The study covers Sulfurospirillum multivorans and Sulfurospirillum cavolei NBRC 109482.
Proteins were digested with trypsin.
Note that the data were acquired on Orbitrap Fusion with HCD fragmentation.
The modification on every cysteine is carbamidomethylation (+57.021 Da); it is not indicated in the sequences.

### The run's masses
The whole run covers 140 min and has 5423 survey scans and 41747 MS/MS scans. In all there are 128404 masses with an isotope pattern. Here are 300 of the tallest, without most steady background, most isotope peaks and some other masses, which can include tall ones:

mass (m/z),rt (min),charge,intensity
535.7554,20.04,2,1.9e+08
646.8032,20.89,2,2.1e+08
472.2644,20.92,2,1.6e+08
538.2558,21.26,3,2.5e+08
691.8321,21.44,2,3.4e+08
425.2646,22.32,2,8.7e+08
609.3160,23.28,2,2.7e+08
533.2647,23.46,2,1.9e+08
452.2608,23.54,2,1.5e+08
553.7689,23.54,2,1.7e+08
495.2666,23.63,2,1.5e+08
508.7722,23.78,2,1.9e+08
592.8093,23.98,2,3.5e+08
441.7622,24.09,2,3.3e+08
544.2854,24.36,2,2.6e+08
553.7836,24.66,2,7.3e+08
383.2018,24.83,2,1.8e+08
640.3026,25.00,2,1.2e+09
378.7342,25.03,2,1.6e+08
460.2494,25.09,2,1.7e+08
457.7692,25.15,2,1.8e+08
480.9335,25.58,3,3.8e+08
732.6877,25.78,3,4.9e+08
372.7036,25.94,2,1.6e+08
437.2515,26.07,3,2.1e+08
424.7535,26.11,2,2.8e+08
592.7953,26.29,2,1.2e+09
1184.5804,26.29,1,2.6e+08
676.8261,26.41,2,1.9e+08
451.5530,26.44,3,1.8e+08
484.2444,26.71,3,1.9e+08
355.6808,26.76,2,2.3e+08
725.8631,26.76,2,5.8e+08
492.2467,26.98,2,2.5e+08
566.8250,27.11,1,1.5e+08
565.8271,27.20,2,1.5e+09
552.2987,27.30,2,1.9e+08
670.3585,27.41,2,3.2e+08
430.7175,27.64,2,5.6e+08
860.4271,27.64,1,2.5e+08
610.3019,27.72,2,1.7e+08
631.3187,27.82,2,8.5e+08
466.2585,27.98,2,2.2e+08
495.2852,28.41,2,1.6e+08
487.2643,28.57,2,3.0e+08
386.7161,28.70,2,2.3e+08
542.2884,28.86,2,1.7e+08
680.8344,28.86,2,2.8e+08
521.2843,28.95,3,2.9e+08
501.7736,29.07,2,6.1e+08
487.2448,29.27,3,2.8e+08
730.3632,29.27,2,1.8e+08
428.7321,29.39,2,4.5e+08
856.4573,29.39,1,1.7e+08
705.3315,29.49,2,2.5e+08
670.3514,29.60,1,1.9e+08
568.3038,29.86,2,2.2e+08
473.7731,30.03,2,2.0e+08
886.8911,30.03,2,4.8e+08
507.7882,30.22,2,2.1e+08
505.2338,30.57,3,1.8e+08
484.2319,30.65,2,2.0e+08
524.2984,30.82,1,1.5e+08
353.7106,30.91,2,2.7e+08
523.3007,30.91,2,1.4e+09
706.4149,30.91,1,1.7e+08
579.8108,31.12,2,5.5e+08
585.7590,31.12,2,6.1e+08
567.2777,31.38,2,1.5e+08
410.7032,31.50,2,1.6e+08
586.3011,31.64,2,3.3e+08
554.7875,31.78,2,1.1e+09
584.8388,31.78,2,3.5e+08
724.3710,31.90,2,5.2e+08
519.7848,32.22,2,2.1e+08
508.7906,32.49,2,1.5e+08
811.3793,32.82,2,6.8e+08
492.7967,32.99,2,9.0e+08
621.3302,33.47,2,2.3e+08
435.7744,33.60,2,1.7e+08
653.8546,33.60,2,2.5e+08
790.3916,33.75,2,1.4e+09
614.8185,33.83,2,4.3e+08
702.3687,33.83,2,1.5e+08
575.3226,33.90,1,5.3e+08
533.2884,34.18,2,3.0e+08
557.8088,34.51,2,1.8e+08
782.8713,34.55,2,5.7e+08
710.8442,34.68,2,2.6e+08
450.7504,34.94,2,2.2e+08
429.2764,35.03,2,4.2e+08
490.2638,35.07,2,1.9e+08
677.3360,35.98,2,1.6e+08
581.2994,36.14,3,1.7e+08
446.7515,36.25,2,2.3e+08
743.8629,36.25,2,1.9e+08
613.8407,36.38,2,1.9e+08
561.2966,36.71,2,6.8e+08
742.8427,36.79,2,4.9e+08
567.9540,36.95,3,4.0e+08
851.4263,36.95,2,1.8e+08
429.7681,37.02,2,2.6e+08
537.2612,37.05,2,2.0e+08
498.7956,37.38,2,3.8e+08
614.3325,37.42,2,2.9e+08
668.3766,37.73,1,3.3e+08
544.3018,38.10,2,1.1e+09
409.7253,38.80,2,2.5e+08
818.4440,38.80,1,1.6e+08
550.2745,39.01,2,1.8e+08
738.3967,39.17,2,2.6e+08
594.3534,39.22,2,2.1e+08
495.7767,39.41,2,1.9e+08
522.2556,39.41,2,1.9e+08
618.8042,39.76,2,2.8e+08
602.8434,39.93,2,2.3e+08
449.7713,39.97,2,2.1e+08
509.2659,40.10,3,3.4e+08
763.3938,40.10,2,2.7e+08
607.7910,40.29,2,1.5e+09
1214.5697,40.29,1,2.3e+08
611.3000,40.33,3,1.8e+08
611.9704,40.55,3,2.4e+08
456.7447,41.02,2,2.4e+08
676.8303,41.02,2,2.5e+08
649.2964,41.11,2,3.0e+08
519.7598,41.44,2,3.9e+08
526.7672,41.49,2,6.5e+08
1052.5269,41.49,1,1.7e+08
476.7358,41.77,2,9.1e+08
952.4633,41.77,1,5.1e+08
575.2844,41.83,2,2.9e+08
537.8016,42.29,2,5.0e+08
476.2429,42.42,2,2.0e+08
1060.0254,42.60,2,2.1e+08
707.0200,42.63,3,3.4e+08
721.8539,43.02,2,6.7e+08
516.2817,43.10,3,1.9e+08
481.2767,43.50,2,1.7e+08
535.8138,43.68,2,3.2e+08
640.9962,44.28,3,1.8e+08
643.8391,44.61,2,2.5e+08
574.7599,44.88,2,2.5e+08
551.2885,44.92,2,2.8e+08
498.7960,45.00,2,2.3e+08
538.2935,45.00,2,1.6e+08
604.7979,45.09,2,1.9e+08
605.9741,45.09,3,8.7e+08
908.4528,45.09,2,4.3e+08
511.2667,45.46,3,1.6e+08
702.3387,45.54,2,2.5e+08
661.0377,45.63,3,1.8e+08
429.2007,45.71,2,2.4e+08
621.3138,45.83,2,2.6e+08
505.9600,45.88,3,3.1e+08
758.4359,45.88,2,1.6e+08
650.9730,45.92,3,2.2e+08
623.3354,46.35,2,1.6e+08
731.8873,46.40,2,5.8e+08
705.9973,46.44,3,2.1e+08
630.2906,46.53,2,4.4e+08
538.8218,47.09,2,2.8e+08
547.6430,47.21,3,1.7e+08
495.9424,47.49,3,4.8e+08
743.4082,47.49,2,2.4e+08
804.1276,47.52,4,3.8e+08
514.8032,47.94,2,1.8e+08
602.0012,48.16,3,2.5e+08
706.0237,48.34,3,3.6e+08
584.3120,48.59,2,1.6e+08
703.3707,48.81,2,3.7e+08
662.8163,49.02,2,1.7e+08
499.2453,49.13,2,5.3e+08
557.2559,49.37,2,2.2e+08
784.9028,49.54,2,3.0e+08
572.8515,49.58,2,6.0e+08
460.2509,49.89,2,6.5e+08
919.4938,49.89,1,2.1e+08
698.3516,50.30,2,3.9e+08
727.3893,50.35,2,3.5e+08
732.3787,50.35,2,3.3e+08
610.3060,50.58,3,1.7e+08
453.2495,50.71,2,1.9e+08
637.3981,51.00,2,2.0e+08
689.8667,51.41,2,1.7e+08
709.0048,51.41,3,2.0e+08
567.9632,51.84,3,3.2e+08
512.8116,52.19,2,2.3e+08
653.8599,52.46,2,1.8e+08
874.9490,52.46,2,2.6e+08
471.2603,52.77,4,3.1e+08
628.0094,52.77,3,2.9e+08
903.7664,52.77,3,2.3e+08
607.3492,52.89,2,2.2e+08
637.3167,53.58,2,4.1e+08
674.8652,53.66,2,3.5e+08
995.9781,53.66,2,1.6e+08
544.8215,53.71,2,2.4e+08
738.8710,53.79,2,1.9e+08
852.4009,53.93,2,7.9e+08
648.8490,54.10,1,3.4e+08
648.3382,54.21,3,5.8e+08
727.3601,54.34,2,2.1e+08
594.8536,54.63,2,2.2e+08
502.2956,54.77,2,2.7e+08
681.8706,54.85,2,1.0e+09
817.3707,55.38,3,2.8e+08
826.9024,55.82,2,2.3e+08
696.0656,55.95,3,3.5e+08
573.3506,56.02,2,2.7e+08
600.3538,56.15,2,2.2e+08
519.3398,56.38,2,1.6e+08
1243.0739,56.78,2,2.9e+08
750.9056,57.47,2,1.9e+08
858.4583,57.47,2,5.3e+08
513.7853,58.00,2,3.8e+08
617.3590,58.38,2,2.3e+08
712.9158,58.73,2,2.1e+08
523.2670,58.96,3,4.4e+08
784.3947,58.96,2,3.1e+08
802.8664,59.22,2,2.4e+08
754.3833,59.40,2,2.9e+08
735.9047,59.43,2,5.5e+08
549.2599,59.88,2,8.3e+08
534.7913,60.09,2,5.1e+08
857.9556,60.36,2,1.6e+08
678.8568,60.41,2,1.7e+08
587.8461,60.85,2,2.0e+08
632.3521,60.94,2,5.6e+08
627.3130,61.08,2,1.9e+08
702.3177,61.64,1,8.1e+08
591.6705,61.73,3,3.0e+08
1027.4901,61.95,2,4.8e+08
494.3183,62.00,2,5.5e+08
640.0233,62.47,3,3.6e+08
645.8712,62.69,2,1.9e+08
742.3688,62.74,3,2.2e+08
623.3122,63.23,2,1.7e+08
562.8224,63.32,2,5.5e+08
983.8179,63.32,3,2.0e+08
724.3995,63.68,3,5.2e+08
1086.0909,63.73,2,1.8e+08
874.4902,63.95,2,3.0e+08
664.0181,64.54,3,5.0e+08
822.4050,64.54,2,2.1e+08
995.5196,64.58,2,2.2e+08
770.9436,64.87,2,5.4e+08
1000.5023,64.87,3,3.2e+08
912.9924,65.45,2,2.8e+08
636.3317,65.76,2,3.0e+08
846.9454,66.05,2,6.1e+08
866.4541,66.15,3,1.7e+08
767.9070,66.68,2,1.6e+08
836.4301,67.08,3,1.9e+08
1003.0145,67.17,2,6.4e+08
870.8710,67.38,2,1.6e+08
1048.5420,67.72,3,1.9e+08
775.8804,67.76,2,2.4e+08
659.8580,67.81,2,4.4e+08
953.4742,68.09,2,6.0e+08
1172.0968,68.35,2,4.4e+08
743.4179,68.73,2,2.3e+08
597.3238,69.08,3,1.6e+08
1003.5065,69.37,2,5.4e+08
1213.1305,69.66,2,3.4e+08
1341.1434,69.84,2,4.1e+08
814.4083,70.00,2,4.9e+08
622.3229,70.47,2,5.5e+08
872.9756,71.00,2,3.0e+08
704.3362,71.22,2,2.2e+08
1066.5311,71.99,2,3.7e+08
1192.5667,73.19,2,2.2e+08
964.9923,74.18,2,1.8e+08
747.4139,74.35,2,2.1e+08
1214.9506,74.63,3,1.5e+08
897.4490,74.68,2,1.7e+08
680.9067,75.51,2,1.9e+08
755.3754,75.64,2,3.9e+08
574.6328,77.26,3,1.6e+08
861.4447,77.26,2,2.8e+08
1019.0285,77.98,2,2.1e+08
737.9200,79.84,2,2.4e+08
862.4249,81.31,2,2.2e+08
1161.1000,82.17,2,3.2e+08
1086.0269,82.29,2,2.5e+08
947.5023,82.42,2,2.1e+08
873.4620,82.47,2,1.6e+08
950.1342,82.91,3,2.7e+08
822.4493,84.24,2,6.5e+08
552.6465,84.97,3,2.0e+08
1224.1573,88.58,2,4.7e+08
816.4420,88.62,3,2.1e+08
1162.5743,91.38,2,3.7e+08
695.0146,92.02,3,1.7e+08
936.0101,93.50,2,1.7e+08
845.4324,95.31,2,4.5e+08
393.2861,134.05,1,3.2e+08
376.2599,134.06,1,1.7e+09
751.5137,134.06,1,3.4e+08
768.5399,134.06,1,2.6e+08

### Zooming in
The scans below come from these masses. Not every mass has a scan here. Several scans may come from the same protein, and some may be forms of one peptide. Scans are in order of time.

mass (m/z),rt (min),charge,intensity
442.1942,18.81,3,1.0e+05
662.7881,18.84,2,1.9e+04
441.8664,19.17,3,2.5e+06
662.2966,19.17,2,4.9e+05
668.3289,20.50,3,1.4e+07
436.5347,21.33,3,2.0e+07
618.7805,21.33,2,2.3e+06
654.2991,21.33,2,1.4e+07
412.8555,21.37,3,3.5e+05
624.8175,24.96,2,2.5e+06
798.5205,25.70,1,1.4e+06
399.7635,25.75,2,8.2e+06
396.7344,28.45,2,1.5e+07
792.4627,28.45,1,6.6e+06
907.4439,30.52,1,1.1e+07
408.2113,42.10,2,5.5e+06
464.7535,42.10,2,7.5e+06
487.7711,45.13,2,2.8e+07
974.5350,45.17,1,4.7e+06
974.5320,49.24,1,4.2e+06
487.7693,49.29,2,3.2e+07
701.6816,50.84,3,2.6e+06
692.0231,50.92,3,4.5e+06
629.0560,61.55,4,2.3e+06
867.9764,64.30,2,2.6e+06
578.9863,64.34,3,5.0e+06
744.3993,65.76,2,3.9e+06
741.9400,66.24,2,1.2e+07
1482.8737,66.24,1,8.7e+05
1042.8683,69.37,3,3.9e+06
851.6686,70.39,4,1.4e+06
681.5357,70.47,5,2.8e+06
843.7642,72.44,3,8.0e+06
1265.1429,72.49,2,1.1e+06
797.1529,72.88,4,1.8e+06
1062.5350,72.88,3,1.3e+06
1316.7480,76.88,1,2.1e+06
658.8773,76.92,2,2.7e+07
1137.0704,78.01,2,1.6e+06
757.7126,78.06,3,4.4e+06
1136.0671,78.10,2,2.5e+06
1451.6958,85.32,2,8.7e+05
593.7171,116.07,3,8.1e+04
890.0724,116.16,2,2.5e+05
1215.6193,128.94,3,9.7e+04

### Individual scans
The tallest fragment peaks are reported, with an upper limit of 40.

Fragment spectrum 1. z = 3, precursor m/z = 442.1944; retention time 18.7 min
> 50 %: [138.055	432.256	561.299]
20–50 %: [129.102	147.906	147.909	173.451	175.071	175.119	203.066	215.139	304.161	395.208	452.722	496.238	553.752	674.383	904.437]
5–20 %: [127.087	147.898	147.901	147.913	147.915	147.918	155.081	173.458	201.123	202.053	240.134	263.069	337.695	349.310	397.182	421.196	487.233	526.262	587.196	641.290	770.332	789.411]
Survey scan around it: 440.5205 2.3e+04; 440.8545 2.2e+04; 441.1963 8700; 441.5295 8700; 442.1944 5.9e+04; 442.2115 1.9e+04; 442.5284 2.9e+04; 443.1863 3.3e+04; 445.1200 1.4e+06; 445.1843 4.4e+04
Proposed sequence: AM(+15.99)DSN(+0.98)DLEKER
Conf.: 99%
Ions assigned: y1 175.119 | y2 304.161 | y3 432.256 | y4 561.299 | y5 674.383 | y5(2+) 337.695 | y6 789.411 | y6(2+) 395.208 | y7 904.437 | y7(2+) 452.722 | y8(2+) 496.238 | y9(2+) 553.752 | y8-H2O(2+) 487.233 | b2-CH4SO 155.081 | b6-CH4SO 587.196 | internal DS-CO 175.071 | internal DS 203.066 | internal M(+15.99)D 263.069

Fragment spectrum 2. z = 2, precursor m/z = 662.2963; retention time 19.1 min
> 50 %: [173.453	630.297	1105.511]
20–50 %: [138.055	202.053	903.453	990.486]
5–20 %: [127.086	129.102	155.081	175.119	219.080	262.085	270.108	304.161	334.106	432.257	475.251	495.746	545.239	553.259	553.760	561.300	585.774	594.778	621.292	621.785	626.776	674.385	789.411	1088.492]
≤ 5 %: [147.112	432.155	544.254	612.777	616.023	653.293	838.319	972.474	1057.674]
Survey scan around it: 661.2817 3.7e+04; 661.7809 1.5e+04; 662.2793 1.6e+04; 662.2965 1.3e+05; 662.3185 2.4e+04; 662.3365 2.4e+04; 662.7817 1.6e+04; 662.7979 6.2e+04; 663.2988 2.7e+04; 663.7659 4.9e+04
Relative to scan 1, the neutral mass is about 0.98 Da lighter. The peaks in common include scan 1's y1, y2, y3, y4, y5 and y6. Moved by the same mass, divided by the ion's charge: that scan's y7 to 903.453, y8(2+) to 495.746, y9(2+) to 553.259.
Proposed sequence: AM(+15.99)DSNDLEKER
Conf.: 99%
Ions assigned: y1 175.119 | y2 304.161 | y3 432.257 | y4 561.300 | y5 674.385 | y6 789.411 | y7 903.453 | y8 990.486 | y8(2+) 495.746 | y9 1105.511 | y9(2+) 553.259 | y10(2+) 626.776 | b2 219.080 | b3 334.106 | y8-H2O 972.474 | y9-NH3 1088.492 | y9-H2O(2+) 544.254 | y10-CH4SO(2+) 594.778 | b2-CH4SO 155.081 | b3-CH4SO 270.108 | parent-CH4SO(2+) 630.297 | parent-H2O(2+) 653.293 | y9(2+) isotope 553.760

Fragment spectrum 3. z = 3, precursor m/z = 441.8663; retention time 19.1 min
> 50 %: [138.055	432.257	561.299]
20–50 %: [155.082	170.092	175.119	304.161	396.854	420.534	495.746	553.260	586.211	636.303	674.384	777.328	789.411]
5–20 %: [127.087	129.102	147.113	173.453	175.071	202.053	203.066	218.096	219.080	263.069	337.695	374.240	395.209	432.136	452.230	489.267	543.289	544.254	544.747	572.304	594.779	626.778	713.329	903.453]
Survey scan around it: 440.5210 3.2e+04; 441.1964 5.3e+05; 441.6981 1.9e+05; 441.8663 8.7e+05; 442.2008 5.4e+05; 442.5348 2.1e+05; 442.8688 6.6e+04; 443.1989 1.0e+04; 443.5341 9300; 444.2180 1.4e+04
The same neutral mass as scan 2, at another charge and at about the same time. Recurring here: that scan's y3, y4, y5, y6, y7, y8(2+), y9(2+) and y10(2+).
Proposed sequence: AM(+15.99)DSNDLEKER
Conf.: 99%
Ions assigned: y1 175.119 | y2 304.161 | y3 432.257 | y4 561.299 | y5 674.384 | y5(2+) 337.695 | y6 789.411 | y6(2+) 395.209 | y7 903.453 | y7(2+) 452.230 | y8(2+) 495.746 | y9(2+) 553.260 | y10(2+) 626.778 | b2 219.080 | y4-H2O 543.289 | y9-H2O(2+) 544.254 | y9-NH3(2+) 544.747 | y10-CH4SO(2+) 594.779 | b2-CH4SO 155.082 | b6-CH4SO 586.211 | parent-CH4SO(3+) 420.534 | internal DS-CO 175.071 | internal DS 203.066 | internal M(+15.99)D 263.069 | internal DSND 432.136

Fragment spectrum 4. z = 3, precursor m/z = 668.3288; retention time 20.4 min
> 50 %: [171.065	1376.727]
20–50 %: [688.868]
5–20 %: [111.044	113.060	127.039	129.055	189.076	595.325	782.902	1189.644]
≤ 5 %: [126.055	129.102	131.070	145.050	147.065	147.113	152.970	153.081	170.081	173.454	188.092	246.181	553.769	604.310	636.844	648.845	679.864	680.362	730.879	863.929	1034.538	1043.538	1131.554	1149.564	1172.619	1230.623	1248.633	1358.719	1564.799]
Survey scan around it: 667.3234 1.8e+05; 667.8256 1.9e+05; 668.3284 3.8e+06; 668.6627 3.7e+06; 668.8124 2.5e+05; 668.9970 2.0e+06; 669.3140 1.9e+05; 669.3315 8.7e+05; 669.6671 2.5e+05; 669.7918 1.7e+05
Proposed sequence: unknown

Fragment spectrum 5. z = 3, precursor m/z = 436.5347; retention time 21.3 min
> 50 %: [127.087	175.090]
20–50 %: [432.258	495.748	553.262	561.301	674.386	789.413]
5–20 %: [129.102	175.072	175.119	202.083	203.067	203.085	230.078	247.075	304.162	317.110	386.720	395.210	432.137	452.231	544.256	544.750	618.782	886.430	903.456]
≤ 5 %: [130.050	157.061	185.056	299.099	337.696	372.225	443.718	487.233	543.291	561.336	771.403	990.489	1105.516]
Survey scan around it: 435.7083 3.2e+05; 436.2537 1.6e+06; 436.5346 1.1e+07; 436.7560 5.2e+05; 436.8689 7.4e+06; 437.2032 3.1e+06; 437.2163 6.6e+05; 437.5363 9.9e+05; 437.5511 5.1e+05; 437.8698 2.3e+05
Against scan 3, this peptide measures about 15.99 Da lighter. Recurring here: scan 3's y5, y5(2+), y6, y6(2+), y7, y7(2+), y8(2+) and y9(2+). Moved by the same mass, divided by the ion's charge: that scan's b2 to 203.085, y10(2+) to 618.782.
Proposed sequence: AMDSNDLEKER
Conf.: 99%
Ions assigned: y1 175.119 | y2 304.162 | y3 432.258 | y4 561.301 | y5 674.386 | y5(2+) 337.696 | y6 789.413 | y6(2+) 395.210 | y7 903.456 | y7(2+) 452.231 | y8 990.489 | y8(2+) 495.748 | y9 1105.516 | y9(2+) 553.262 | y10(2+) 618.782 | b2 203.085 | y4-H2O 543.291 | y6-H2O 771.403 | y7-NH3 886.430 | y7-NH3(2+) 443.718 | y8-NH3(2+) 487.233 | y9-H2O(2+) 544.256 | y9-NH3(2+) 544.750 | a2 175.090 | internal DS-CO 175.072 | internal DS-H2O 185.056 | internal SN 202.083 | internal DS 203.067 | internal ND 230.078 | internal MD 247.075 | internal DSN-H2O 299.099 | internal DSN 317.110 | internal DSND 432.137

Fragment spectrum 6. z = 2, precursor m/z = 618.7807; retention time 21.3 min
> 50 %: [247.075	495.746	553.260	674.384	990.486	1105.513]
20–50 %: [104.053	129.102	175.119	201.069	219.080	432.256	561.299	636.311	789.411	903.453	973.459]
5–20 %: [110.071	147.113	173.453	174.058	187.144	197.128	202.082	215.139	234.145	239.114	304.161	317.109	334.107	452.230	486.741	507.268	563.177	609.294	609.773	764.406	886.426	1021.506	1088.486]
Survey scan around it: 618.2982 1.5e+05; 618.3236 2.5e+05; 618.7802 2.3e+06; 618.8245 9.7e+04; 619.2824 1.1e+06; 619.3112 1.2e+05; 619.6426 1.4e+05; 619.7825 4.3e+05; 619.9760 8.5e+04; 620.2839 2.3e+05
Against scan 5, this peptide measures about 71.04 Da lighter. The two peak together, so the shorter may have broken off the longer in the ion source. Shared peaks include that scan's y5, y6, y7, y7(2+), y8, y8(2+), y9 and y9(2+).
Proposed sequence: MDSNDLEKER
Conf.: 99%
Ions assigned: y1 175.119 | y2 304.161 | y3 432.256 | y4 561.299 | y5 674.384 | y6 789.411 | y7 903.453 | y7(2+) 452.230 | y8 990.486 | y8(2+) 495.746 | y9 1105.513 | y9(2+) 553.260 | b2 247.075 | b3 334.107 | b5 563.177 | y7-NH3 886.426 | y8-NH3 973.459 | y8-H2O(2+) 486.741 | y9-NH3 1088.486 | a2 219.080 | parent-H2O(2+) 609.773 | internal SN 202.082 | internal DSN 317.109 | imm(M) 104.053

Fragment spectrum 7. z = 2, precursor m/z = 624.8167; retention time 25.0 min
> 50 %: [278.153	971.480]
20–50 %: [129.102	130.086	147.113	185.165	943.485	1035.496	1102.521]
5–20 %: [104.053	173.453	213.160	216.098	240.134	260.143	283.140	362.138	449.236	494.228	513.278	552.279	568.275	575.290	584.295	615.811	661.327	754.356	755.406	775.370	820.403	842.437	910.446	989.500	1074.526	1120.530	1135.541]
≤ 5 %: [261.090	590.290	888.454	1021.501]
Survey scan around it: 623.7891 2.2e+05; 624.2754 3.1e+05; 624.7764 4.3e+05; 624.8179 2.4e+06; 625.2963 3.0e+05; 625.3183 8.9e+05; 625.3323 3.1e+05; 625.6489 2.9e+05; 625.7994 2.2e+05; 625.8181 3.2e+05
Proposed sequence: INERLESEMK
Conf.: 99%
Ions assigned: y1 147.113 | y2 278.153 | y4 494.228 | y8 1021.501 | y9 1135.541 | y9(2+) 568.275 | b4 513.278 | b6 755.406 | b7 842.437 | b8 971.480 | b9 1102.521 | y1-H2O 129.102 | y1-NH3 130.086 | y2-H2O 260.143 | a8 943.485 | a9 1074.526 | parent-H2O(2+) 615.811 | imm(M) 104.053
Probable co-eluting peptide: METINATEGGAR, charge 2, m/z 625.30; its peaks: b2 261.090 | b3 362.138 | y6 590.290 | y7 661.327 | y8 775.370 | y9 888.454 | y10 989.500

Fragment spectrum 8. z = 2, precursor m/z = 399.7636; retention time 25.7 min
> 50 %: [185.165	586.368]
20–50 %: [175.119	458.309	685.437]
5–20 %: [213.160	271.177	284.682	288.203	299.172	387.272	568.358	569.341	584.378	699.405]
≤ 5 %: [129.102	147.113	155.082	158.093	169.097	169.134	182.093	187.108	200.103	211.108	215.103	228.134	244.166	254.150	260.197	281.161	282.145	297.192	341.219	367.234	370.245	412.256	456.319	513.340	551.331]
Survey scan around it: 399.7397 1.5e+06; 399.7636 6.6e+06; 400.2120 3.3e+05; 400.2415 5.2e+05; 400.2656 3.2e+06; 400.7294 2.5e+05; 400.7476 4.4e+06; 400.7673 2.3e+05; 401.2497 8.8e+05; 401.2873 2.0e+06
Proposed sequence: IVQAVIR
Conf.: 99%
Ions assigned: y1 175.119 | y2 288.203 | y3 387.272 | y4 458.309 | y5 586.368 | y6 685.437 | b2 213.160 | b3 341.219 | b4 412.256 | y1-NH3 158.093 | y2-NH3 271.177 | y3-NH3 370.245 | y5-NH3 569.341 | a2 185.165 | internal QA 200.103 | internal VQ 228.134 | internal VQA 299.172
Probable co-eluting peptide: VDAGPVLK, charge 2, m/z 399.74; its peaks: y1 147.113 | b2 215.103 | y2 260.197 | y4 456.319 | y5 513.340 | y6 584.378 | y7 699.405

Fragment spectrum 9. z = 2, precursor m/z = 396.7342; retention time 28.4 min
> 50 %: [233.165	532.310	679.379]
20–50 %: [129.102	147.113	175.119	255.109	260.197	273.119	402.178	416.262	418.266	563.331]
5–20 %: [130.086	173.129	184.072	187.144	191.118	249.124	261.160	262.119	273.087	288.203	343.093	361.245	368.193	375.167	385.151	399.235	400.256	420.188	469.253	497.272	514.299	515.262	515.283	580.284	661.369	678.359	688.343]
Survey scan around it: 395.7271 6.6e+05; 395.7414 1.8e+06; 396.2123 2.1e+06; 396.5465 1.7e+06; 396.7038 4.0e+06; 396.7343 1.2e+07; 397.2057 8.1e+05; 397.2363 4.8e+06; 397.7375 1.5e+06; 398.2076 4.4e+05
Proposed sequence: IFNGTIK
Conf.: 90%
Close rivals: LFNGTIK (5%)
Ions assigned (top candidate): y1 147.113 | y2 260.197 | y3 361.245 | y4 418.266 | y5 532.310 | y6 679.379 | b2 261.160 | y1-H2O 129.102 | y1-NH3 130.086 | y4-H2O 400.256 | y5-H2O 514.299 | y5-NH3 515.283 | y6-H2O 661.369 | b5-H2O 515.262 | a2 233.165 | internal NGT-H2O 255.109 | internal FN 262.119 | internal NGT 273.119 | internal FNGT 420.188

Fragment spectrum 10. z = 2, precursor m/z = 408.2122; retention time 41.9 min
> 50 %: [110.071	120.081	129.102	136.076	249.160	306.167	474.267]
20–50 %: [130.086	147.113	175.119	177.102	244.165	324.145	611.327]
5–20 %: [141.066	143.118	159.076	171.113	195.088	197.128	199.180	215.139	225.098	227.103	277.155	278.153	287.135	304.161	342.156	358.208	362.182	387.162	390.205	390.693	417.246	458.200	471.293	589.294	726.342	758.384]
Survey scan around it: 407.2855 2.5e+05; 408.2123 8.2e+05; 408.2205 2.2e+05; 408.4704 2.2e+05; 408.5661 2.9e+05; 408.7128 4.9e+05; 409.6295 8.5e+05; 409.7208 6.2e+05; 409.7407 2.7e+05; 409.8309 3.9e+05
Proposed sequence: GFHGLER
Conf.: 99%
Ions assigned: y1 175.119 | y2 304.161 | y3 417.246 | y4 474.267 | y5 611.327 | y5(2+) 306.167 | b3 342.156 | y2-NH3 287.135 | b3-H2O 324.145 | a2 177.102 | internal GL-CO 143.118 | internal GL 171.113 | internal HG 195.088 | imm(H) 110.071 | imm(F) 120.081

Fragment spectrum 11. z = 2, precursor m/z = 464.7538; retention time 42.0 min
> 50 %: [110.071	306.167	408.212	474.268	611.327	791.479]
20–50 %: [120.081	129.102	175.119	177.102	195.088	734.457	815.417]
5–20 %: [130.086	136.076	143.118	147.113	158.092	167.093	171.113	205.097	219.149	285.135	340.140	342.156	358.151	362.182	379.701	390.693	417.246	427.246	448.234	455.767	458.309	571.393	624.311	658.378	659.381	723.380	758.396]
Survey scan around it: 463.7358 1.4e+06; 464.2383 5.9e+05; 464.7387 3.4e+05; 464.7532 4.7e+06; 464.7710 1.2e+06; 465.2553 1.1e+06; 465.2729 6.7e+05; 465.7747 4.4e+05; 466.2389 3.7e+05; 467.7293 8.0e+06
Compared with scan 10, the neutral mass is about 113.08 Da heavier. The two peak together, so the shorter may have broken off the longer in the ion source. Recurring here: scan 10's y1, y3, y4, y5 and y5(2+).
Proposed sequence: IGFHGLER
Conf.: 99%
Ions assigned: y1 175.119 | y3 417.246 | y4 474.268 | y5 611.327 | y5(2+) 306.167 | y6 758.396 | y6(2+) 379.701 | y7 815.417 | y7(2+) 408.212 | b2 171.113 | y1-NH3 158.092 | a2 143.118 | internal HG-CO 167.093 | internal GF-CO 177.102 | internal HG 195.088 | internal GF 205.097 | internal FH 285.135 | internal GFH 342.156 | imm(H) 110.071 | imm(F) 120.081

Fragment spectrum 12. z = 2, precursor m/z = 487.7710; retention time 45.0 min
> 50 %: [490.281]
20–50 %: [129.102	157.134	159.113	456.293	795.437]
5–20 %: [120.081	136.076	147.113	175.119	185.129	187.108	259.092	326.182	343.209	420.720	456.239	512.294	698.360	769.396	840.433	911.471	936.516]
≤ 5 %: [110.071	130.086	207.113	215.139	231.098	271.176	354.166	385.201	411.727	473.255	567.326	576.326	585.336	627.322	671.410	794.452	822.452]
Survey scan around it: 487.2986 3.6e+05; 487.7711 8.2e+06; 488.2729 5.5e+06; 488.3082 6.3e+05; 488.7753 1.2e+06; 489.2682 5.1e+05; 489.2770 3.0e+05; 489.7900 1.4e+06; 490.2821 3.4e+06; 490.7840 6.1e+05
Proposed sequence: IEFEIPAR
Conf.: 99%
Ions assigned: y1 175.119 | y3 343.209 | y4 456.293 | y5 585.336 | y3-NH3 326.182 | y5-H2O 567.326 | a2 215.139 | imm(F) 120.081

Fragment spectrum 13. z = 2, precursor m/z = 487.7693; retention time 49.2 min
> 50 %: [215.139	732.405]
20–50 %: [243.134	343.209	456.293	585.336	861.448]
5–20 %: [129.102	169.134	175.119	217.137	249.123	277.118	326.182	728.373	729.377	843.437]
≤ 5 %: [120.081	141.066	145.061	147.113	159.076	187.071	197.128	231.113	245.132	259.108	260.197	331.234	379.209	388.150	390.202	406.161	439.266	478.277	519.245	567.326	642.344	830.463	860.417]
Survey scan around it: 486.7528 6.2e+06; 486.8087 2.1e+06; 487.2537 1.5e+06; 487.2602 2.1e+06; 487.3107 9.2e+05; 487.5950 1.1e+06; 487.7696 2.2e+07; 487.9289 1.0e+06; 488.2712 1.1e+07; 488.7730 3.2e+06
The same precursor as scan 12, but 4 min later. Recurring here: that scan's y1, y3, y4 and y5.
Proposed sequence: IEFEIPAR
Conf.: 99%
Ions assigned: y1 175.119 | y3 343.209 | y4 456.293 | y5 585.336 | y6 732.405 | y7 861.448 | b2 243.134 | b3 390.202 | b4 519.245 | b6 729.377 | y3-NH3 326.182 | y4-NH3 439.266 | y5-H2O 567.326 | y7-H2O 843.437 | a2 215.139 | internal EF-CO 249.123 | internal EF-H2O 259.108 | internal EF 277.118 | internal EFE-H2O 388.150 | internal EFE 406.161 | imm(F) 120.081

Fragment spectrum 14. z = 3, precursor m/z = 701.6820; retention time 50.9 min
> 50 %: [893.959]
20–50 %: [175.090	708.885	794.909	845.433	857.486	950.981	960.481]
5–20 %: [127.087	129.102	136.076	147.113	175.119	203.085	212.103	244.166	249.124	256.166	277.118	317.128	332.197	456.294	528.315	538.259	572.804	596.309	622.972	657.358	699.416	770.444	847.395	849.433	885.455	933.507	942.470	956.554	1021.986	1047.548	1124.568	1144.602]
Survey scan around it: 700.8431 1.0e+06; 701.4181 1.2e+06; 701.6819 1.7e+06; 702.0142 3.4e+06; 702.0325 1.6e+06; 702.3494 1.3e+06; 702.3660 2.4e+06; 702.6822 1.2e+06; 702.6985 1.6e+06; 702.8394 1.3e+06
Proposed sequence: AMNPTGDGQTRIEFEIPAR
Conf.: 90%
Ions assigned: y1 175.119 | y4 456.294 | y12(2+) 708.885 | y14(2+) 794.909 | y15(2+) 845.433 | y16(2+) 893.959 | y16(3+) 596.309 | y17(2+) 950.981 | b2 203.085 | b3 317.128 | y16-NH3(2+) 885.455 | y17-NH3(2+) 942.470 | a2 175.090 | internal NP 212.103 | internal EF-CO 249.124 | internal EF 277.118
Probable co-eluting peptide: KPHEEPELPNYLEGINPK, charge 3, m/z 702.03; its peaks: y1 147.113 | y2 244.166 | y5 528.315 | y6 657.358 | y7 770.444 | b7 847.395 | y8 933.507 | b8 960.481 | y9 1047.548 | y10 1144.602

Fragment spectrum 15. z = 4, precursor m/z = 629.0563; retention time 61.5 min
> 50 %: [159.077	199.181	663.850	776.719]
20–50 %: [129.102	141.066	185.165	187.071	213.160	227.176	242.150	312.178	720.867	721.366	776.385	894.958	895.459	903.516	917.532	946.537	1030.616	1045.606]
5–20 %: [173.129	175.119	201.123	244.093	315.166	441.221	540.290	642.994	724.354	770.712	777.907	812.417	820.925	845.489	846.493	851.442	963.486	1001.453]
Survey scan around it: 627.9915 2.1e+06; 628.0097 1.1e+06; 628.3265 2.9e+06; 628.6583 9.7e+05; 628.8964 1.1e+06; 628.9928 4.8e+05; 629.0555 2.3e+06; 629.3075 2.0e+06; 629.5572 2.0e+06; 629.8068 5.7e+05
Proposed sequence: GEGVMNHSFLDFRPLSGEVEHR
Conf.: 99%
Ions assigned: y1 175.119 | y2 312.178 | y3 441.221 | y4 540.290 | y11(2+) 663.850 | y12(2+) 721.366 | y13(2+) 777.907 | y14(2+) 851.442 | y15(2+) 894.958 | y16(2+) 963.486 | y18(3+) 724.354 | y20(3+) 776.385 | b2 187.071 | b3 244.093 | a2 159.077 | internal LS-CO 173.129 | internal LS 201.123 | y20(3+) isotope 776.719 | y15(2+) isotope 895.459

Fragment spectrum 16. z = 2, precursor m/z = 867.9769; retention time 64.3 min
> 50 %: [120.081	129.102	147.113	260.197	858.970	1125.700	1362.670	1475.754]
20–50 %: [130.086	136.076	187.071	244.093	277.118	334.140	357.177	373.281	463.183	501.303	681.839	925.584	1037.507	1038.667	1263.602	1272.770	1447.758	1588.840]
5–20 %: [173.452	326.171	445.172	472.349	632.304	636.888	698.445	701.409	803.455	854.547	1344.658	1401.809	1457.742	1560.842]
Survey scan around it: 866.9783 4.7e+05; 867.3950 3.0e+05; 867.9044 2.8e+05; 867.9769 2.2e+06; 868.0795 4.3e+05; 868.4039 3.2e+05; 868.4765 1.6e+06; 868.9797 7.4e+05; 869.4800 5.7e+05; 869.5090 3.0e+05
Proposed sequence: EGFEFSLARPEVIIK
Conf.: 99%
Ions assigned: y1 147.113 | y2 260.197 | y3 373.281 | y4 472.349 | y6 698.445 | y7 854.547 | y8 925.584 | y9 1038.667 | y10 1125.700 | y11 1272.770 | y11(2+) 636.888 | y12 1401.809 | y12(2+) 701.409 | y14(2+) 803.455 | b2 187.071 | b3 334.140 | b4 463.183 | b9 1037.507 | b11 1263.602 | b11(2+) 632.304 | b12 1362.670 | b12(2+) 681.839 | b13 1475.754 | b14 1588.840 | y1-H2O 129.102 | y1-NH3 130.086 | b4-H2O 445.172 | b12-H2O 1344.658 | b13-H2O 1457.742 | a13 1447.758 | a14 1560.842 | parent-H2O(2+) 858.970 | internal FE 277.118 | internal PEV 326.171 | imm(F) 120.081

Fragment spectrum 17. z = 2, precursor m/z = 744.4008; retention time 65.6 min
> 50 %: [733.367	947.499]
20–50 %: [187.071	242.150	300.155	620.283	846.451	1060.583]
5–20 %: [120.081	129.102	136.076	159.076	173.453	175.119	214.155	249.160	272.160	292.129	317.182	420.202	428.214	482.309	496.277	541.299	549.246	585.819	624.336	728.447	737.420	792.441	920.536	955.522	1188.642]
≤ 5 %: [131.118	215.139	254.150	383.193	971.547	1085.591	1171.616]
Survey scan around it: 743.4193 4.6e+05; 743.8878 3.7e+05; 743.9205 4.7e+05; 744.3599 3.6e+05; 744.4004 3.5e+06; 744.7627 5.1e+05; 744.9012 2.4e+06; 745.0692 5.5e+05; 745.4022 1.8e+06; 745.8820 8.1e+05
Proposed sequence: GELQITILAENMR
Conf.: 99%
Ions assigned: y1 175.119 | y3 420.202 | y4 549.246 | y5 620.283 | y6 733.367 | y7 846.451 | y8 947.499 | y9 1060.583 | y10 1188.642 | b2 187.071 | b3 300.155 | b4 428.214 | b5 541.299 | y10-NH3 1171.616 | y10-H2O(2+) 585.819 | b6-H2O 624.336 | b7-H2O 737.420 | a2 159.076 | a3 272.160 | internal LQ-CO 214.155 | internal IT 215.139 | internal LQ 242.150
Probable co-eluting peptide: MAGAANGWFVPPIR, charge 2, m/z 743.89; its peaks: y4 482.309 | y6 728.447 | y8 971.547 | y9 1085.591

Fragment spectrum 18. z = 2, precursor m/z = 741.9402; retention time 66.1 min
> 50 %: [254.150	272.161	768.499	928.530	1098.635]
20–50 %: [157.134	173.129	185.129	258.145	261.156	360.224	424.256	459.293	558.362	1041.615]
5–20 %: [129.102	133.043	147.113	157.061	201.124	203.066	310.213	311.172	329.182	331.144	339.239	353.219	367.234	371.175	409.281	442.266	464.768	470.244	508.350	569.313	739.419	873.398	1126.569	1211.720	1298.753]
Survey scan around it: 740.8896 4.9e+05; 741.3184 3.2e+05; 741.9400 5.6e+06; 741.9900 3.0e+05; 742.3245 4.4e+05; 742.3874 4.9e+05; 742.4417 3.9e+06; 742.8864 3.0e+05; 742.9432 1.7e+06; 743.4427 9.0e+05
Proposed sequence: ALSLGLCPIVVVNK
Conf.: 99%
Ions assigned: y1 147.113 | y2 261.156 | y3 360.224 | y4 459.293 | y5 558.362 | y7 768.499 | y8 928.530 | y8(2+) 464.768 | y9 1041.615 | y10 1098.635 | y11 1211.720 | y12 1298.753 | b2 185.129 | b3 272.161 | b5 442.266 | y1-H2O 129.102 | b3-H2O 254.150 | b4-H2O 367.234 | b5-H2O 424.256 | a2 157.134 | internal LS-CO 173.129 | internal LS 201.124 | internal SLG 258.145 | internal PIV 310.213 | internal GLC 331.144 | internal LCP 371.175 | internal PIVV 409.281 | internal CPIV 470.244 | internal PIVVV 508.350 | imm(C(cam)) 133.043

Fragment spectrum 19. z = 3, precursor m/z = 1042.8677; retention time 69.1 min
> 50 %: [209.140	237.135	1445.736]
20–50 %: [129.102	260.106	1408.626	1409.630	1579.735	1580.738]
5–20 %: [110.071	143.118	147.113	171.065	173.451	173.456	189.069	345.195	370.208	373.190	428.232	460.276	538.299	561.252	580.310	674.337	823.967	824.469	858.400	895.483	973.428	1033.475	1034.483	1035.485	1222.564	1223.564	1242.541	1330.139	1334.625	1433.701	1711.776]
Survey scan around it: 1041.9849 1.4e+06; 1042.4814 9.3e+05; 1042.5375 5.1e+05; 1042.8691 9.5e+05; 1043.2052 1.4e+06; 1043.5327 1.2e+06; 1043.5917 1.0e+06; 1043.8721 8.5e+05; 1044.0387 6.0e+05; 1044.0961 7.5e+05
Proposed sequence: HVPAPSGKPENPLQLQVFTLDYDNYVGK
Conf.: 90%
Ions assigned: y1 147.113 | y5 580.310 | y7 858.400 | y8 973.428 | y11 1334.625 | y12 1433.701 | y26(2+) 1445.736 | b2 237.135 | y1-H2O 129.102 | a2 209.140 | internal QLQ 370.208 | internal PAPSGK 538.299 | imm(H) 110.071
Probable co-eluting peptide: GMALMGIGESTGEDAAMEAIK, charge 2, m/z 1041.48; its peaks: b2 189.069 | b3 260.106 | b4 373.190 | y4 460.276 | b6 561.252 | b7 674.337 | y10 1034.483 | y12 1222.564 | y14 1408.626

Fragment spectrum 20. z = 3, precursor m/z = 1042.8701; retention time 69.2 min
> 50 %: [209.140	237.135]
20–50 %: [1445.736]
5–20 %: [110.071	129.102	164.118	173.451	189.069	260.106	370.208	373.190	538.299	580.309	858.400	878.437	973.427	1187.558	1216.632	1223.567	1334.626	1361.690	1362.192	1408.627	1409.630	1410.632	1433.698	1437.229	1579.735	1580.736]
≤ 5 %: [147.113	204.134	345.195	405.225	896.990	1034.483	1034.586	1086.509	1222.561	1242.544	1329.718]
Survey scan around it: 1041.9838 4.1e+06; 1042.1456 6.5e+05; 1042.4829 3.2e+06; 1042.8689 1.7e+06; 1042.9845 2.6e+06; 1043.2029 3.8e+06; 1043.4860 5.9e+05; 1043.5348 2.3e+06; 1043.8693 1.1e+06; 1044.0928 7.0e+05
The same precursor as scan 19 and at about the same time. Recurring here: scan 19's b2, y1, y5, y7, y8, y11, y12 and y26(2+).
Proposed sequence: HVPAPSGKPENPLQLQVFTLDYDNYVGK
Conf.: 90%
Ions assigned: y1 147.113 | y2 204.134 | y5 580.309 | y7 858.400 | y8 973.427 | y9 1086.509 | y10 1187.558 | y11 1334.626 | y12 1433.698 | y24(2+) 1361.690 | y26(2+) 1445.736 | b2 237.135 | b4 405.225 | b17(2+) 896.990 | b22(2+) 1216.632 | y1-H2O 129.102 | y26-NH3(2+) 1437.229 | a2 209.140 | internal QLQ 370.208 | internal PAPSGK 538.299 | imm(H) 110.071 | y24(2+) isotope 1362.192
Probable co-eluting peptide: GMALMGIGESTGEDAAMEAIK, charge 2, m/z 1041.48; its peaks: b2 189.069 | b3 260.106 | b4 373.190 | y10 1034.483 | y12 1222.561 | y14 1408.627

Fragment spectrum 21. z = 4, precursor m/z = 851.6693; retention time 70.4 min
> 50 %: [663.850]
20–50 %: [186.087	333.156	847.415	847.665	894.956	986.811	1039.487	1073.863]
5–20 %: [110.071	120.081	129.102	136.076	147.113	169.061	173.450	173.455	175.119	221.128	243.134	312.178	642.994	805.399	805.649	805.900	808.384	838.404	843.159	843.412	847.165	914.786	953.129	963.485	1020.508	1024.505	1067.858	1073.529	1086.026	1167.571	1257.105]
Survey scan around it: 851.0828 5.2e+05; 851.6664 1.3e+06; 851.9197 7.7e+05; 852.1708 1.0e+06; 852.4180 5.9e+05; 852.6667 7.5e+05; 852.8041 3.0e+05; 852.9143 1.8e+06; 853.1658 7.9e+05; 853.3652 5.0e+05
Against scan 15, the neutral mass is about 890.45 Da heavier. Shared peaks include that scan's y1, y2, y11(2+), y15(2+) and y16(2+).
Proposed sequence: GQFLTDTKGEGVMNHSFLDFRPLSGEVEHR
Conf.: 90%
Ions assigned: y1 175.119 | y2 312.178 | y11(2+) 663.850 | y15(2+) 894.956 | y16(2+) 963.485 | y17(2+) 1020.508 | y18(2+) 1086.026 | y22(2+) 1257.105 | y22(3+) 838.404 | y24(3+) 914.786 | y25(3+) 953.129 | y26(3+) 986.811 | y27(3+) 1024.505 | y28(3+) 1073.529 | y28(4+) 805.399 | b2 186.087 | b3 333.156 | b15(2+) 808.384 | b19(2+) 1039.487 | b2-NH3 169.061 | parent-H2O(4+) 847.165 | parent-NH3(4+) 847.415 | imm(H) 110.071 | imm(F) 120.081 | y28(4+) isotope 805.649 | y28(4+) 2nd isotope 805.900 | parent-NH3(4+) isotope 847.665 | y28(3+) isotope 1073.863

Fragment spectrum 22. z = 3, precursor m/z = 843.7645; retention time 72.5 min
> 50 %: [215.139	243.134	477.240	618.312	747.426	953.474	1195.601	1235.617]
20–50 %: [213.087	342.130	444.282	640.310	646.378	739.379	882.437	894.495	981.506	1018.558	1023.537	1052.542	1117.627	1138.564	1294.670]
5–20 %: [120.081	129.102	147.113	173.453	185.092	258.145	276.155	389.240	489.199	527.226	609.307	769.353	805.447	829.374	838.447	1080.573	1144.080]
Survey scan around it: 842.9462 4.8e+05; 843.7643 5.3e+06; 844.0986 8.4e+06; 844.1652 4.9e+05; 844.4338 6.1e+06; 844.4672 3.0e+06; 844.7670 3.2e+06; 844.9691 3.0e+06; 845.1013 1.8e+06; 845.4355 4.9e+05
Proposed sequence: LEPYEHLVVDVPDEFTGTVIEK
Conf.: 99%
Ions assigned: y1 147.113 | y2 276.155 | y3 389.240 | y6 646.378 | y7 747.426 | y8 894.495 | y9 1023.537 | y10 1138.564 | y11 1235.617 | y11(2+) 618.312 | y20(2+) 1144.080 | b2 243.134 | b6 769.353 | b7 882.437 | b8 981.506 | b9 1080.573 | b10 1195.601 | b11 1294.670 | y1-H2O 129.102 | y2-H2O 258.145 | y11-H2O(2+) 609.307 | a2 215.139 | internal PD-CO 185.092 | internal PD 213.087 | internal PDE 342.130 | internal PDEF 489.199 | internal PYEH 527.226 | internal PYEHL 640.310 | internal PYEHLV 739.379 | imm(F) 120.081
Probable co-eluting peptide: LASEGLVNVFVDPSLK, charge 2, m/z 844.47; its peaks: y4 444.282 | y7 805.447 | y9 1018.558 | y10 1117.627

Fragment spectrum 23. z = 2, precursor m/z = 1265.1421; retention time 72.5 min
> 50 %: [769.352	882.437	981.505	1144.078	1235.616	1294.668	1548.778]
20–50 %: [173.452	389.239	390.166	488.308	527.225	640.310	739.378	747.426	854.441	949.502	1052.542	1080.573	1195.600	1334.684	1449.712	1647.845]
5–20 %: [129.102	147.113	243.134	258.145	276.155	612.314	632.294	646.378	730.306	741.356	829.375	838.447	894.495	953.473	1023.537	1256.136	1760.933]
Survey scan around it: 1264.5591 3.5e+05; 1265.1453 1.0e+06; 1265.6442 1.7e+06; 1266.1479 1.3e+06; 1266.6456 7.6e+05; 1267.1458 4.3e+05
The same neutral mass as scan 22, at another charge and at about the same time. The peaks in common include that scan's y2, y3, y6, y7, y8, y9, y11 and y20(2+).
Proposed sequence: LEPYEHLVVDVPDEFTGTVIEK
Conf.: 99%
Ions assigned: y1 147.113 | y2 276.155 | y3 389.239 | y4 488.308 | y6 646.378 | y7 747.426 | y8 894.495 | y9 1023.537 | y11 1235.616 | y12 1334.684 | y13 1449.712 | y14 1548.778 | y15 1647.845 | y16 1760.933 | y17(2+) 949.502 | y20(2+) 1144.078 | b2 243.134 | b5 632.294 | b6 769.352 | b7 882.437 | b8 981.505 | b9 1080.573 | b10 1195.600 | b11 1294.668 | y1-H2O 129.102 | y2-H2O 258.145 | a6 741.356 | a7 854.441 | parent-H2O(2+) 1256.136 | internal EPY 390.166 | internal PYEH 527.225 | internal PYEHL 640.310 | internal PYEHLV 739.378

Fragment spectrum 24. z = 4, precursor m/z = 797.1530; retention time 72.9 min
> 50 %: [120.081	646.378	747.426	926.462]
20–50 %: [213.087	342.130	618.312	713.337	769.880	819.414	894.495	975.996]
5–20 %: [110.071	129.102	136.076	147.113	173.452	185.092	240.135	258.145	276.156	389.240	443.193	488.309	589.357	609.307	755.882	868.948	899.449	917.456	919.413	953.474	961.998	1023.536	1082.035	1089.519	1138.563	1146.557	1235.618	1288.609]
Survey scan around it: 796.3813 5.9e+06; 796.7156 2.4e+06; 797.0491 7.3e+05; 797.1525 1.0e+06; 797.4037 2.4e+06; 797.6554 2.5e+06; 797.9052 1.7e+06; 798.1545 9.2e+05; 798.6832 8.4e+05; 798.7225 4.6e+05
Against scan 22, this peptide measures about 656.31 Da heavier. The peaks in common include that scan's y3, y6, y7, y8, y9, y10, y11 and y11(2+). Shifted by that mass: scan 22's b2 to 899.449 (b8 here).
Proposed sequence: EENGVKLEPYEHLVVDVPDEFTGTVIEK
Conf.: 99%
Ions assigned: y1 147.113 | y2 276.156 | y3 389.240 | y4 488.309 | y5 589.357 | y6 646.378 | y7 747.426 | y8 894.495 | y9 1023.536 | y10 1138.563 | y11 1235.618 | y11(2+) 618.312 | b8 899.449 | b11 1288.609 | b12(2+) 713.337 | b13(2+) 769.880 | b14(2+) 819.414 | b15(2+) 868.948 | b16(2+) 926.462 | b17(2+) 975.996 | b19(2+) 1082.035 | b20(2+) 1146.557 | y1-H2O 129.102 | y2-H2O 258.145 | y11-H2O(2+) 609.307 | b16-H2O(2+) 917.456 | internal PD-CO 185.092 | internal PD 213.087 | internal PDE 342.130 | imm(H) 110.071 | imm(F) 120.081 | imm(Y) 136.076

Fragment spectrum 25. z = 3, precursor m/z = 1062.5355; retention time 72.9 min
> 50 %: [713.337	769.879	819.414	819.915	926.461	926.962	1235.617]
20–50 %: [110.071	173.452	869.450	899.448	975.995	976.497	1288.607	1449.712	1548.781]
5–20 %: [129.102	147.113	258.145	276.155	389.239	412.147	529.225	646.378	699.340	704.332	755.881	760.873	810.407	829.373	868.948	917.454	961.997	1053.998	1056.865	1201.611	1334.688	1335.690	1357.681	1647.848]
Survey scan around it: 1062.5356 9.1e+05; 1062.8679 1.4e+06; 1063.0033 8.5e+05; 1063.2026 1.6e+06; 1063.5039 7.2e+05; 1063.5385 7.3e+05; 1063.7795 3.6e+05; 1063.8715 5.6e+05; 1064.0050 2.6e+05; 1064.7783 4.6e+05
Same neutral mass as scan 24, at another charge and at about the same time. Shared peaks include that scan's b15(2+), b16(2+), b17(2+), y1, y2, y3, y6 and y11.
Proposed sequence: EENGVKLEPYEHLVVDVPDEFTGTVIEK
Conf.: 90%
Ions assigned: y1 147.113 | y2 276.155 | y3 389.239 | y6 646.378 | y11 1235.617 | y12 1334.688 | y13 1449.712 | y14 1548.781 | y15 1647.848 | b5 529.225 | b8 899.448 | b11 1288.607 | b12(2+) 713.337 | b13(2+) 769.879 | b14(2+) 819.414 | b15(2+) 868.948 | b16(2+) 926.461 | b17(2+) 975.995 | y1-H2O 129.102 | y2-H2O 258.145 | b4-H2O 412.147 | b12-H2O(2+) 704.332 | b13-H2O(2+) 760.873 | b14-H2O(2+) 810.407 | b16-H2O(2+) 917.454 | parent-NH3(3+) 1056.865 | imm(H) 110.071 | b14(2+) isotope 819.915 | b15(2+) isotope 869.450 | b16(2+) isotope 926.962 | b17(2+) isotope 976.497 | y12 isotope 1335.690

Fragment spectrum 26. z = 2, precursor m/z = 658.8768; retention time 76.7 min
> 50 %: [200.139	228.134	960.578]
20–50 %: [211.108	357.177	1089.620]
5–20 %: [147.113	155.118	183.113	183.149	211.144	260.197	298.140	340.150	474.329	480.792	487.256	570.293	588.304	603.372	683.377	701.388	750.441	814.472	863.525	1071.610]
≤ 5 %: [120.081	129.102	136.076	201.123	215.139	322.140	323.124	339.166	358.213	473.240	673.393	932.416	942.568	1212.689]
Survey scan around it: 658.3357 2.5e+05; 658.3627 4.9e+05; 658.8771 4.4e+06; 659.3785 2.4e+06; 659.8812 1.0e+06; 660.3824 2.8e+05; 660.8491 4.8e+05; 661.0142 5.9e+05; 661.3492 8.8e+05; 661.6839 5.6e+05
Proposed sequence: NLEPLFETILK
Conf.: 99%
Ions assigned: y1 147.113 | y2 260.197 | y4 474.329 | y5 603.372 | y6 750.441 | y7 863.525 | y8 960.578 | y8(2+) 480.792 | y9 1089.620 | b2 228.134 | b3 357.177 | y1-H2O 129.102 | y8-H2O 942.568 | y9-H2O 1071.610 | b2-NH3 211.108 | b3-H2O 339.166 | b3-NH3 340.150 | a2 200.139 | internal PL-CO 183.149 | internal PL 211.144 | internal TI 215.139 | internal PLF 358.213 | internal EPLF 487.256 | internal PLFET 588.304 | internal PLFETI 701.388 | imm(F) 120.081

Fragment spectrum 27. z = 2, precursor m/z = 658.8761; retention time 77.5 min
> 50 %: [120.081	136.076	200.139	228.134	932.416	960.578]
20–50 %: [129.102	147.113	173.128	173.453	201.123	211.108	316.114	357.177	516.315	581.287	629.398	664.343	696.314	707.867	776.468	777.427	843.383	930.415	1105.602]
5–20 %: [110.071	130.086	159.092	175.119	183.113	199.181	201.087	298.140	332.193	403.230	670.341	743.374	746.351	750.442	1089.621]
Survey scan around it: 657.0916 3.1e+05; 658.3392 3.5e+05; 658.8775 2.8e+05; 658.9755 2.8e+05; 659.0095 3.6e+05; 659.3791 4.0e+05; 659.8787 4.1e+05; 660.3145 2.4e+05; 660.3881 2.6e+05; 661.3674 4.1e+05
Same precursor as scan 26. The peaks in common include scan 26's b2, b3, y1, y6, y8 and y9.
Proposed sequence: NLEPLFETILK
Conf.: 90%
Ions assigned: y1 147.113 | y6 750.442 | y8 960.578 | y9 1089.621 | b2 228.134 | b3 357.177 | y1-H2O 129.102 | y1-NH3 130.086 | b2-NH3 211.108 | a2 200.139 | imm(F) 120.081

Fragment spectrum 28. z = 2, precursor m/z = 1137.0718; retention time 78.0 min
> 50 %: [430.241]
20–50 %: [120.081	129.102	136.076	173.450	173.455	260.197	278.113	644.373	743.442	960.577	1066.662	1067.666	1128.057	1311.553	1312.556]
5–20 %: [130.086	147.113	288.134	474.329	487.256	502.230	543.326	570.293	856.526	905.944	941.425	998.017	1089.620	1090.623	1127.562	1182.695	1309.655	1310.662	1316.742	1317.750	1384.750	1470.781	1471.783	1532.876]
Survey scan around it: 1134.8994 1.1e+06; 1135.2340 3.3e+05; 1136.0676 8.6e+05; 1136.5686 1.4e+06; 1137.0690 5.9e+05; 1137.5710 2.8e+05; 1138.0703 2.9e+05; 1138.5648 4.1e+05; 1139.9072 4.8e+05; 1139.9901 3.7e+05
Proposed sequence: YNMSDESKNLEPLFETILK picked at isotope +2
Conf.: 90%
Ions assigned: y1 147.113 | y2 260.197 | y4 474.329 | y8 960.577 | y9 1089.620 | y11 1316.742 | b2 278.113 | b11 1311.553 | y1-H2O 129.102 | y1-NH3 130.086 | internal EPLF 487.256 | imm(F) 120.081 | imm(Y) 136.076 | y9 isotope 1090.623 | b11 isotope 1312.556 | y11 isotope 1317.750

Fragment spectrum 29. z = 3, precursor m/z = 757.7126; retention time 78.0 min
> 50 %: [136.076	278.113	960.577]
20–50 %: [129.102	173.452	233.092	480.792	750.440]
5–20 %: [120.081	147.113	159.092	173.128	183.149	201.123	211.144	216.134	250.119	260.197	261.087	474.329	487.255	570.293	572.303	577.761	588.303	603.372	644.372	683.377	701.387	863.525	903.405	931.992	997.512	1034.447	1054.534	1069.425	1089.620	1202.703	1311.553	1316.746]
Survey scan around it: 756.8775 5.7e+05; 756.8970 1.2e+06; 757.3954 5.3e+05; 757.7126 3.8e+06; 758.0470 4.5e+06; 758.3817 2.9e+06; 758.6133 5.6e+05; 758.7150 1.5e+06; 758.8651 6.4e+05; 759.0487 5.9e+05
Relative to scan 26, the neutral mass is about 954.38 Da heavier. The peaks in common include that scan's y2, y4, y5, y6, y7, y8, y8(2+) and y9. Shifted by that mass: scan 26's b3 to 1311.553 (b11 here).
Proposed sequence: YNMSDESKNLEPLFETILK
Conf.: 99%
Ions assigned: y1 147.113 | y2 260.197 | y4 474.329 | y5 603.372 | y6 750.440 | y7 863.525 | y8 960.577 | y8(2+) 480.792 | y9 1089.620 | y10 1202.703 | y11 1316.746 | y16(2+) 931.992 | y17(2+) 997.512 | y18(2+) 1054.534 | b2 278.113 | b9 1069.425 | b11 1311.553 | y1-H2O 129.102 | b2-NH3 261.087 | a2 250.119 | internal PL-CO 183.149 | internal PL 211.144 | internal SK 216.134 | internal EPLF 487.255 | internal PLFET 588.303 | internal PLFETI 701.387 | imm(F) 120.081 | imm(Y) 136.076

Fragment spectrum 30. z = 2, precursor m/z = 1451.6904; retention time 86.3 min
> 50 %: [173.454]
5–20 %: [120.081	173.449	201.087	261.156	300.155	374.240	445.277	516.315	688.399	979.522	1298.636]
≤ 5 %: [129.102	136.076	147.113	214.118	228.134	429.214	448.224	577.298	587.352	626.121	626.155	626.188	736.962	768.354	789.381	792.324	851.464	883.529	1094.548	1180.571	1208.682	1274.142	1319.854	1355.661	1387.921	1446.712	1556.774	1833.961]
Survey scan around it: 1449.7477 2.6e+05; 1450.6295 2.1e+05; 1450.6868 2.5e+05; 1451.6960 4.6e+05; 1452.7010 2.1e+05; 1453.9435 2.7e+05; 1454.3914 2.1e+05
Proposed sequence: unidentified

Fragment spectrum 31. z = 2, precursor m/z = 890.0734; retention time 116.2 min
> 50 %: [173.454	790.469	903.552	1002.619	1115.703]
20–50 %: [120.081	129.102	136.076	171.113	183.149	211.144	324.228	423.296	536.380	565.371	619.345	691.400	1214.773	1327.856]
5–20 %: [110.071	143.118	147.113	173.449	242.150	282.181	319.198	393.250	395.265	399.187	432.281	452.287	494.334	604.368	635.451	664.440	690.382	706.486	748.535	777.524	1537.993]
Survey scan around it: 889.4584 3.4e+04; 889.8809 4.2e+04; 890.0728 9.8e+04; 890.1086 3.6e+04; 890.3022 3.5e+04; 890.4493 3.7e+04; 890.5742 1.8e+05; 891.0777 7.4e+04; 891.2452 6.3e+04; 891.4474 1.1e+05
Proposed sequence: AVAPILVLVLVSTAIATK
Conf.: 99%
Ions assigned: y1 147.113 | y3 319.198 | y4 432.281 | y6 604.368 | y7 691.400 | y8 790.469 | y9 903.552 | y10 1002.619 | y11 1115.703 | y12 1214.773 | y13 1327.856 | y15 1537.993 | b2 171.113 | b3 242.150 | b5 452.287 | b6 565.371 | b7 664.440 | b8 777.524 | y1-H2O 129.102 | a2 143.118 | internal PI-CO 183.149 | internal PI 211.144 | internal API 282.181 | internal PIL 324.228 | internal APIL 395.265 | internal PILV 423.296 | internal PILVL 536.380 | internal PILVLV 635.451

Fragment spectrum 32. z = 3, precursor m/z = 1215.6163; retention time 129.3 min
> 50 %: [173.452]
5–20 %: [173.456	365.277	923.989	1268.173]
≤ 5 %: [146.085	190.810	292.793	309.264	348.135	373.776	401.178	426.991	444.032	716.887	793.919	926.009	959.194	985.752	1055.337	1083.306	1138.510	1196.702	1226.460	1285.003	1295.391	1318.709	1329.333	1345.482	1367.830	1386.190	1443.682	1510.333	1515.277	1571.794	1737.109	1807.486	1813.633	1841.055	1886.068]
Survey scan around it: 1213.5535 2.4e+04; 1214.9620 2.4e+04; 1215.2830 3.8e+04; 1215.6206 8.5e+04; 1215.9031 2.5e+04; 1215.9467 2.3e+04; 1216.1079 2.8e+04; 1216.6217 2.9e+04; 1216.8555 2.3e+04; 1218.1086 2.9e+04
Proposed sequence: unidentified

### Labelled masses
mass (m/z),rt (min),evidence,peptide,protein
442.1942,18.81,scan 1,AM(+15.99)DSN(+0.98)DLEKER,bipA
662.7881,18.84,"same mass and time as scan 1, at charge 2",AM(+15.99)DSN(+0.98)DLEKER,bipA
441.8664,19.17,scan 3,AM(+15.99)DSNDLEKER,bipA
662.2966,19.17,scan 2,AM(+15.99)DSNDLEKER,bipA
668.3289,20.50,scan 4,no label,-
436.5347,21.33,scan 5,AMDSNDLEKER,bipA
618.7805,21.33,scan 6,MDSNDLEKER,bipA
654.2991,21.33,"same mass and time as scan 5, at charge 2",AMDSNDLEKER,bipA
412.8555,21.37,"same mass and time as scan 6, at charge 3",MDSNDLEKER,bipA
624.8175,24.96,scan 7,INERLESEMK,bipA
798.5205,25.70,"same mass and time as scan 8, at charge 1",IVQAVIR,sstT
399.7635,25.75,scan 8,IVQAVIR,sstT
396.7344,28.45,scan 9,IFNGTIK,bipA
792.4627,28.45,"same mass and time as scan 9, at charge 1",IFNGTIK,bipA
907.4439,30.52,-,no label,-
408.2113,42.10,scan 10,GFHGLER,bipA
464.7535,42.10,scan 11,IGFHGLER,bipA
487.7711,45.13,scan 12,IEFEIPAR,bipA
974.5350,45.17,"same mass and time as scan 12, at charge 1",IEFEIPAR,bipA
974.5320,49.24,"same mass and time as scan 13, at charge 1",IEFEIPAR,bipA
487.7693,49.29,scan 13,IEFEIPAR,bipA
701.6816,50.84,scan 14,AMNPTGDGQTRIEFEIPAR,bipA
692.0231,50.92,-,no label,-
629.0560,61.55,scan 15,GEGVMNHSFLDFRPLSGEVEHR,bipA
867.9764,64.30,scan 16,EGFEFSLARPEVIIK,bipA
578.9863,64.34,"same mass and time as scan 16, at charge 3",EGFEFSLARPEVIIK,bipA
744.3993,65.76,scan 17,GELQITILAENMR,bipA
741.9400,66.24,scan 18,ALSLGLCPIVVVNK,bipA
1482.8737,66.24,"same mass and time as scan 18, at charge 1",ALSLGLCPIVVVNK,bipA
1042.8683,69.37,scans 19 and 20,HVPAPSGKPENPLQLQVFTLDYDNYVGK,bipA
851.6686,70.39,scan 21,GQFLTDTKGEGVMNHSFLDFRPLSGEVEHR,bipA
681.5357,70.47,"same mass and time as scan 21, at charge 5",GQFLTDTKGEGVMNHSFLDFRPLSGEVEHR,bipA
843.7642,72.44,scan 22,LEPYEHLVVDVPDEFTGTVIEK,bipA
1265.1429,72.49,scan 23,LEPYEHLVVDVPDEFTGTVIEK,bipA
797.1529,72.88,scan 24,EENGVKLEPYEHLVVDVPDEFTGTVIEK,bipA
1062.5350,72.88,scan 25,EENGVKLEPYEHLVVDVPDEFTGTVIEK,bipA
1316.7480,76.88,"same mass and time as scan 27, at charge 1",NLEPLFETILK,bipA
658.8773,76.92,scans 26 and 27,NLEPLFETILK,bipA
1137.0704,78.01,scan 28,YNMSDESKNLEPLFETILK picked at isotope +2,bipA
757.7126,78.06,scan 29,YNMSDESKNLEPLFETILK,bipA
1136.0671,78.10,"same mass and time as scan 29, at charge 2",YNMSDESKNLEPLFETILK,bipA
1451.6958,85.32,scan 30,no label,-
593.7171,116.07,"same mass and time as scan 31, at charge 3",AVAPILVLVLVSTAIATK,sstT
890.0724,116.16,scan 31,AVAPILVLVLVSTAIATK,sstT
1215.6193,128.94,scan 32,no label,-

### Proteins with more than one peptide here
- Scans 1, 2, 3, 5, 6, 7, 9, 10, 11, 12, 13, 14, 15, 16, 17, 18, 19, 20, 21, 22, 23, 24, 25, 26, 27, 28 and 29: 18 peptides of Large ribosomal subunit assembly factor BipA (bipA, A0AA86ARL8). These scans cover residues 41-51, 115-128, 173-219, 225-231, 254-261, 330-339, 360-372, 374-416, 426-444 and 451-480 of its 599 residues.
- Scans 8 and 31: 2 peptides of Serine/threonine:Na+ symporter SstT (sstT, A0AA86AN33). These scans cover residues 51-68 and 180-186 of its 402 residues.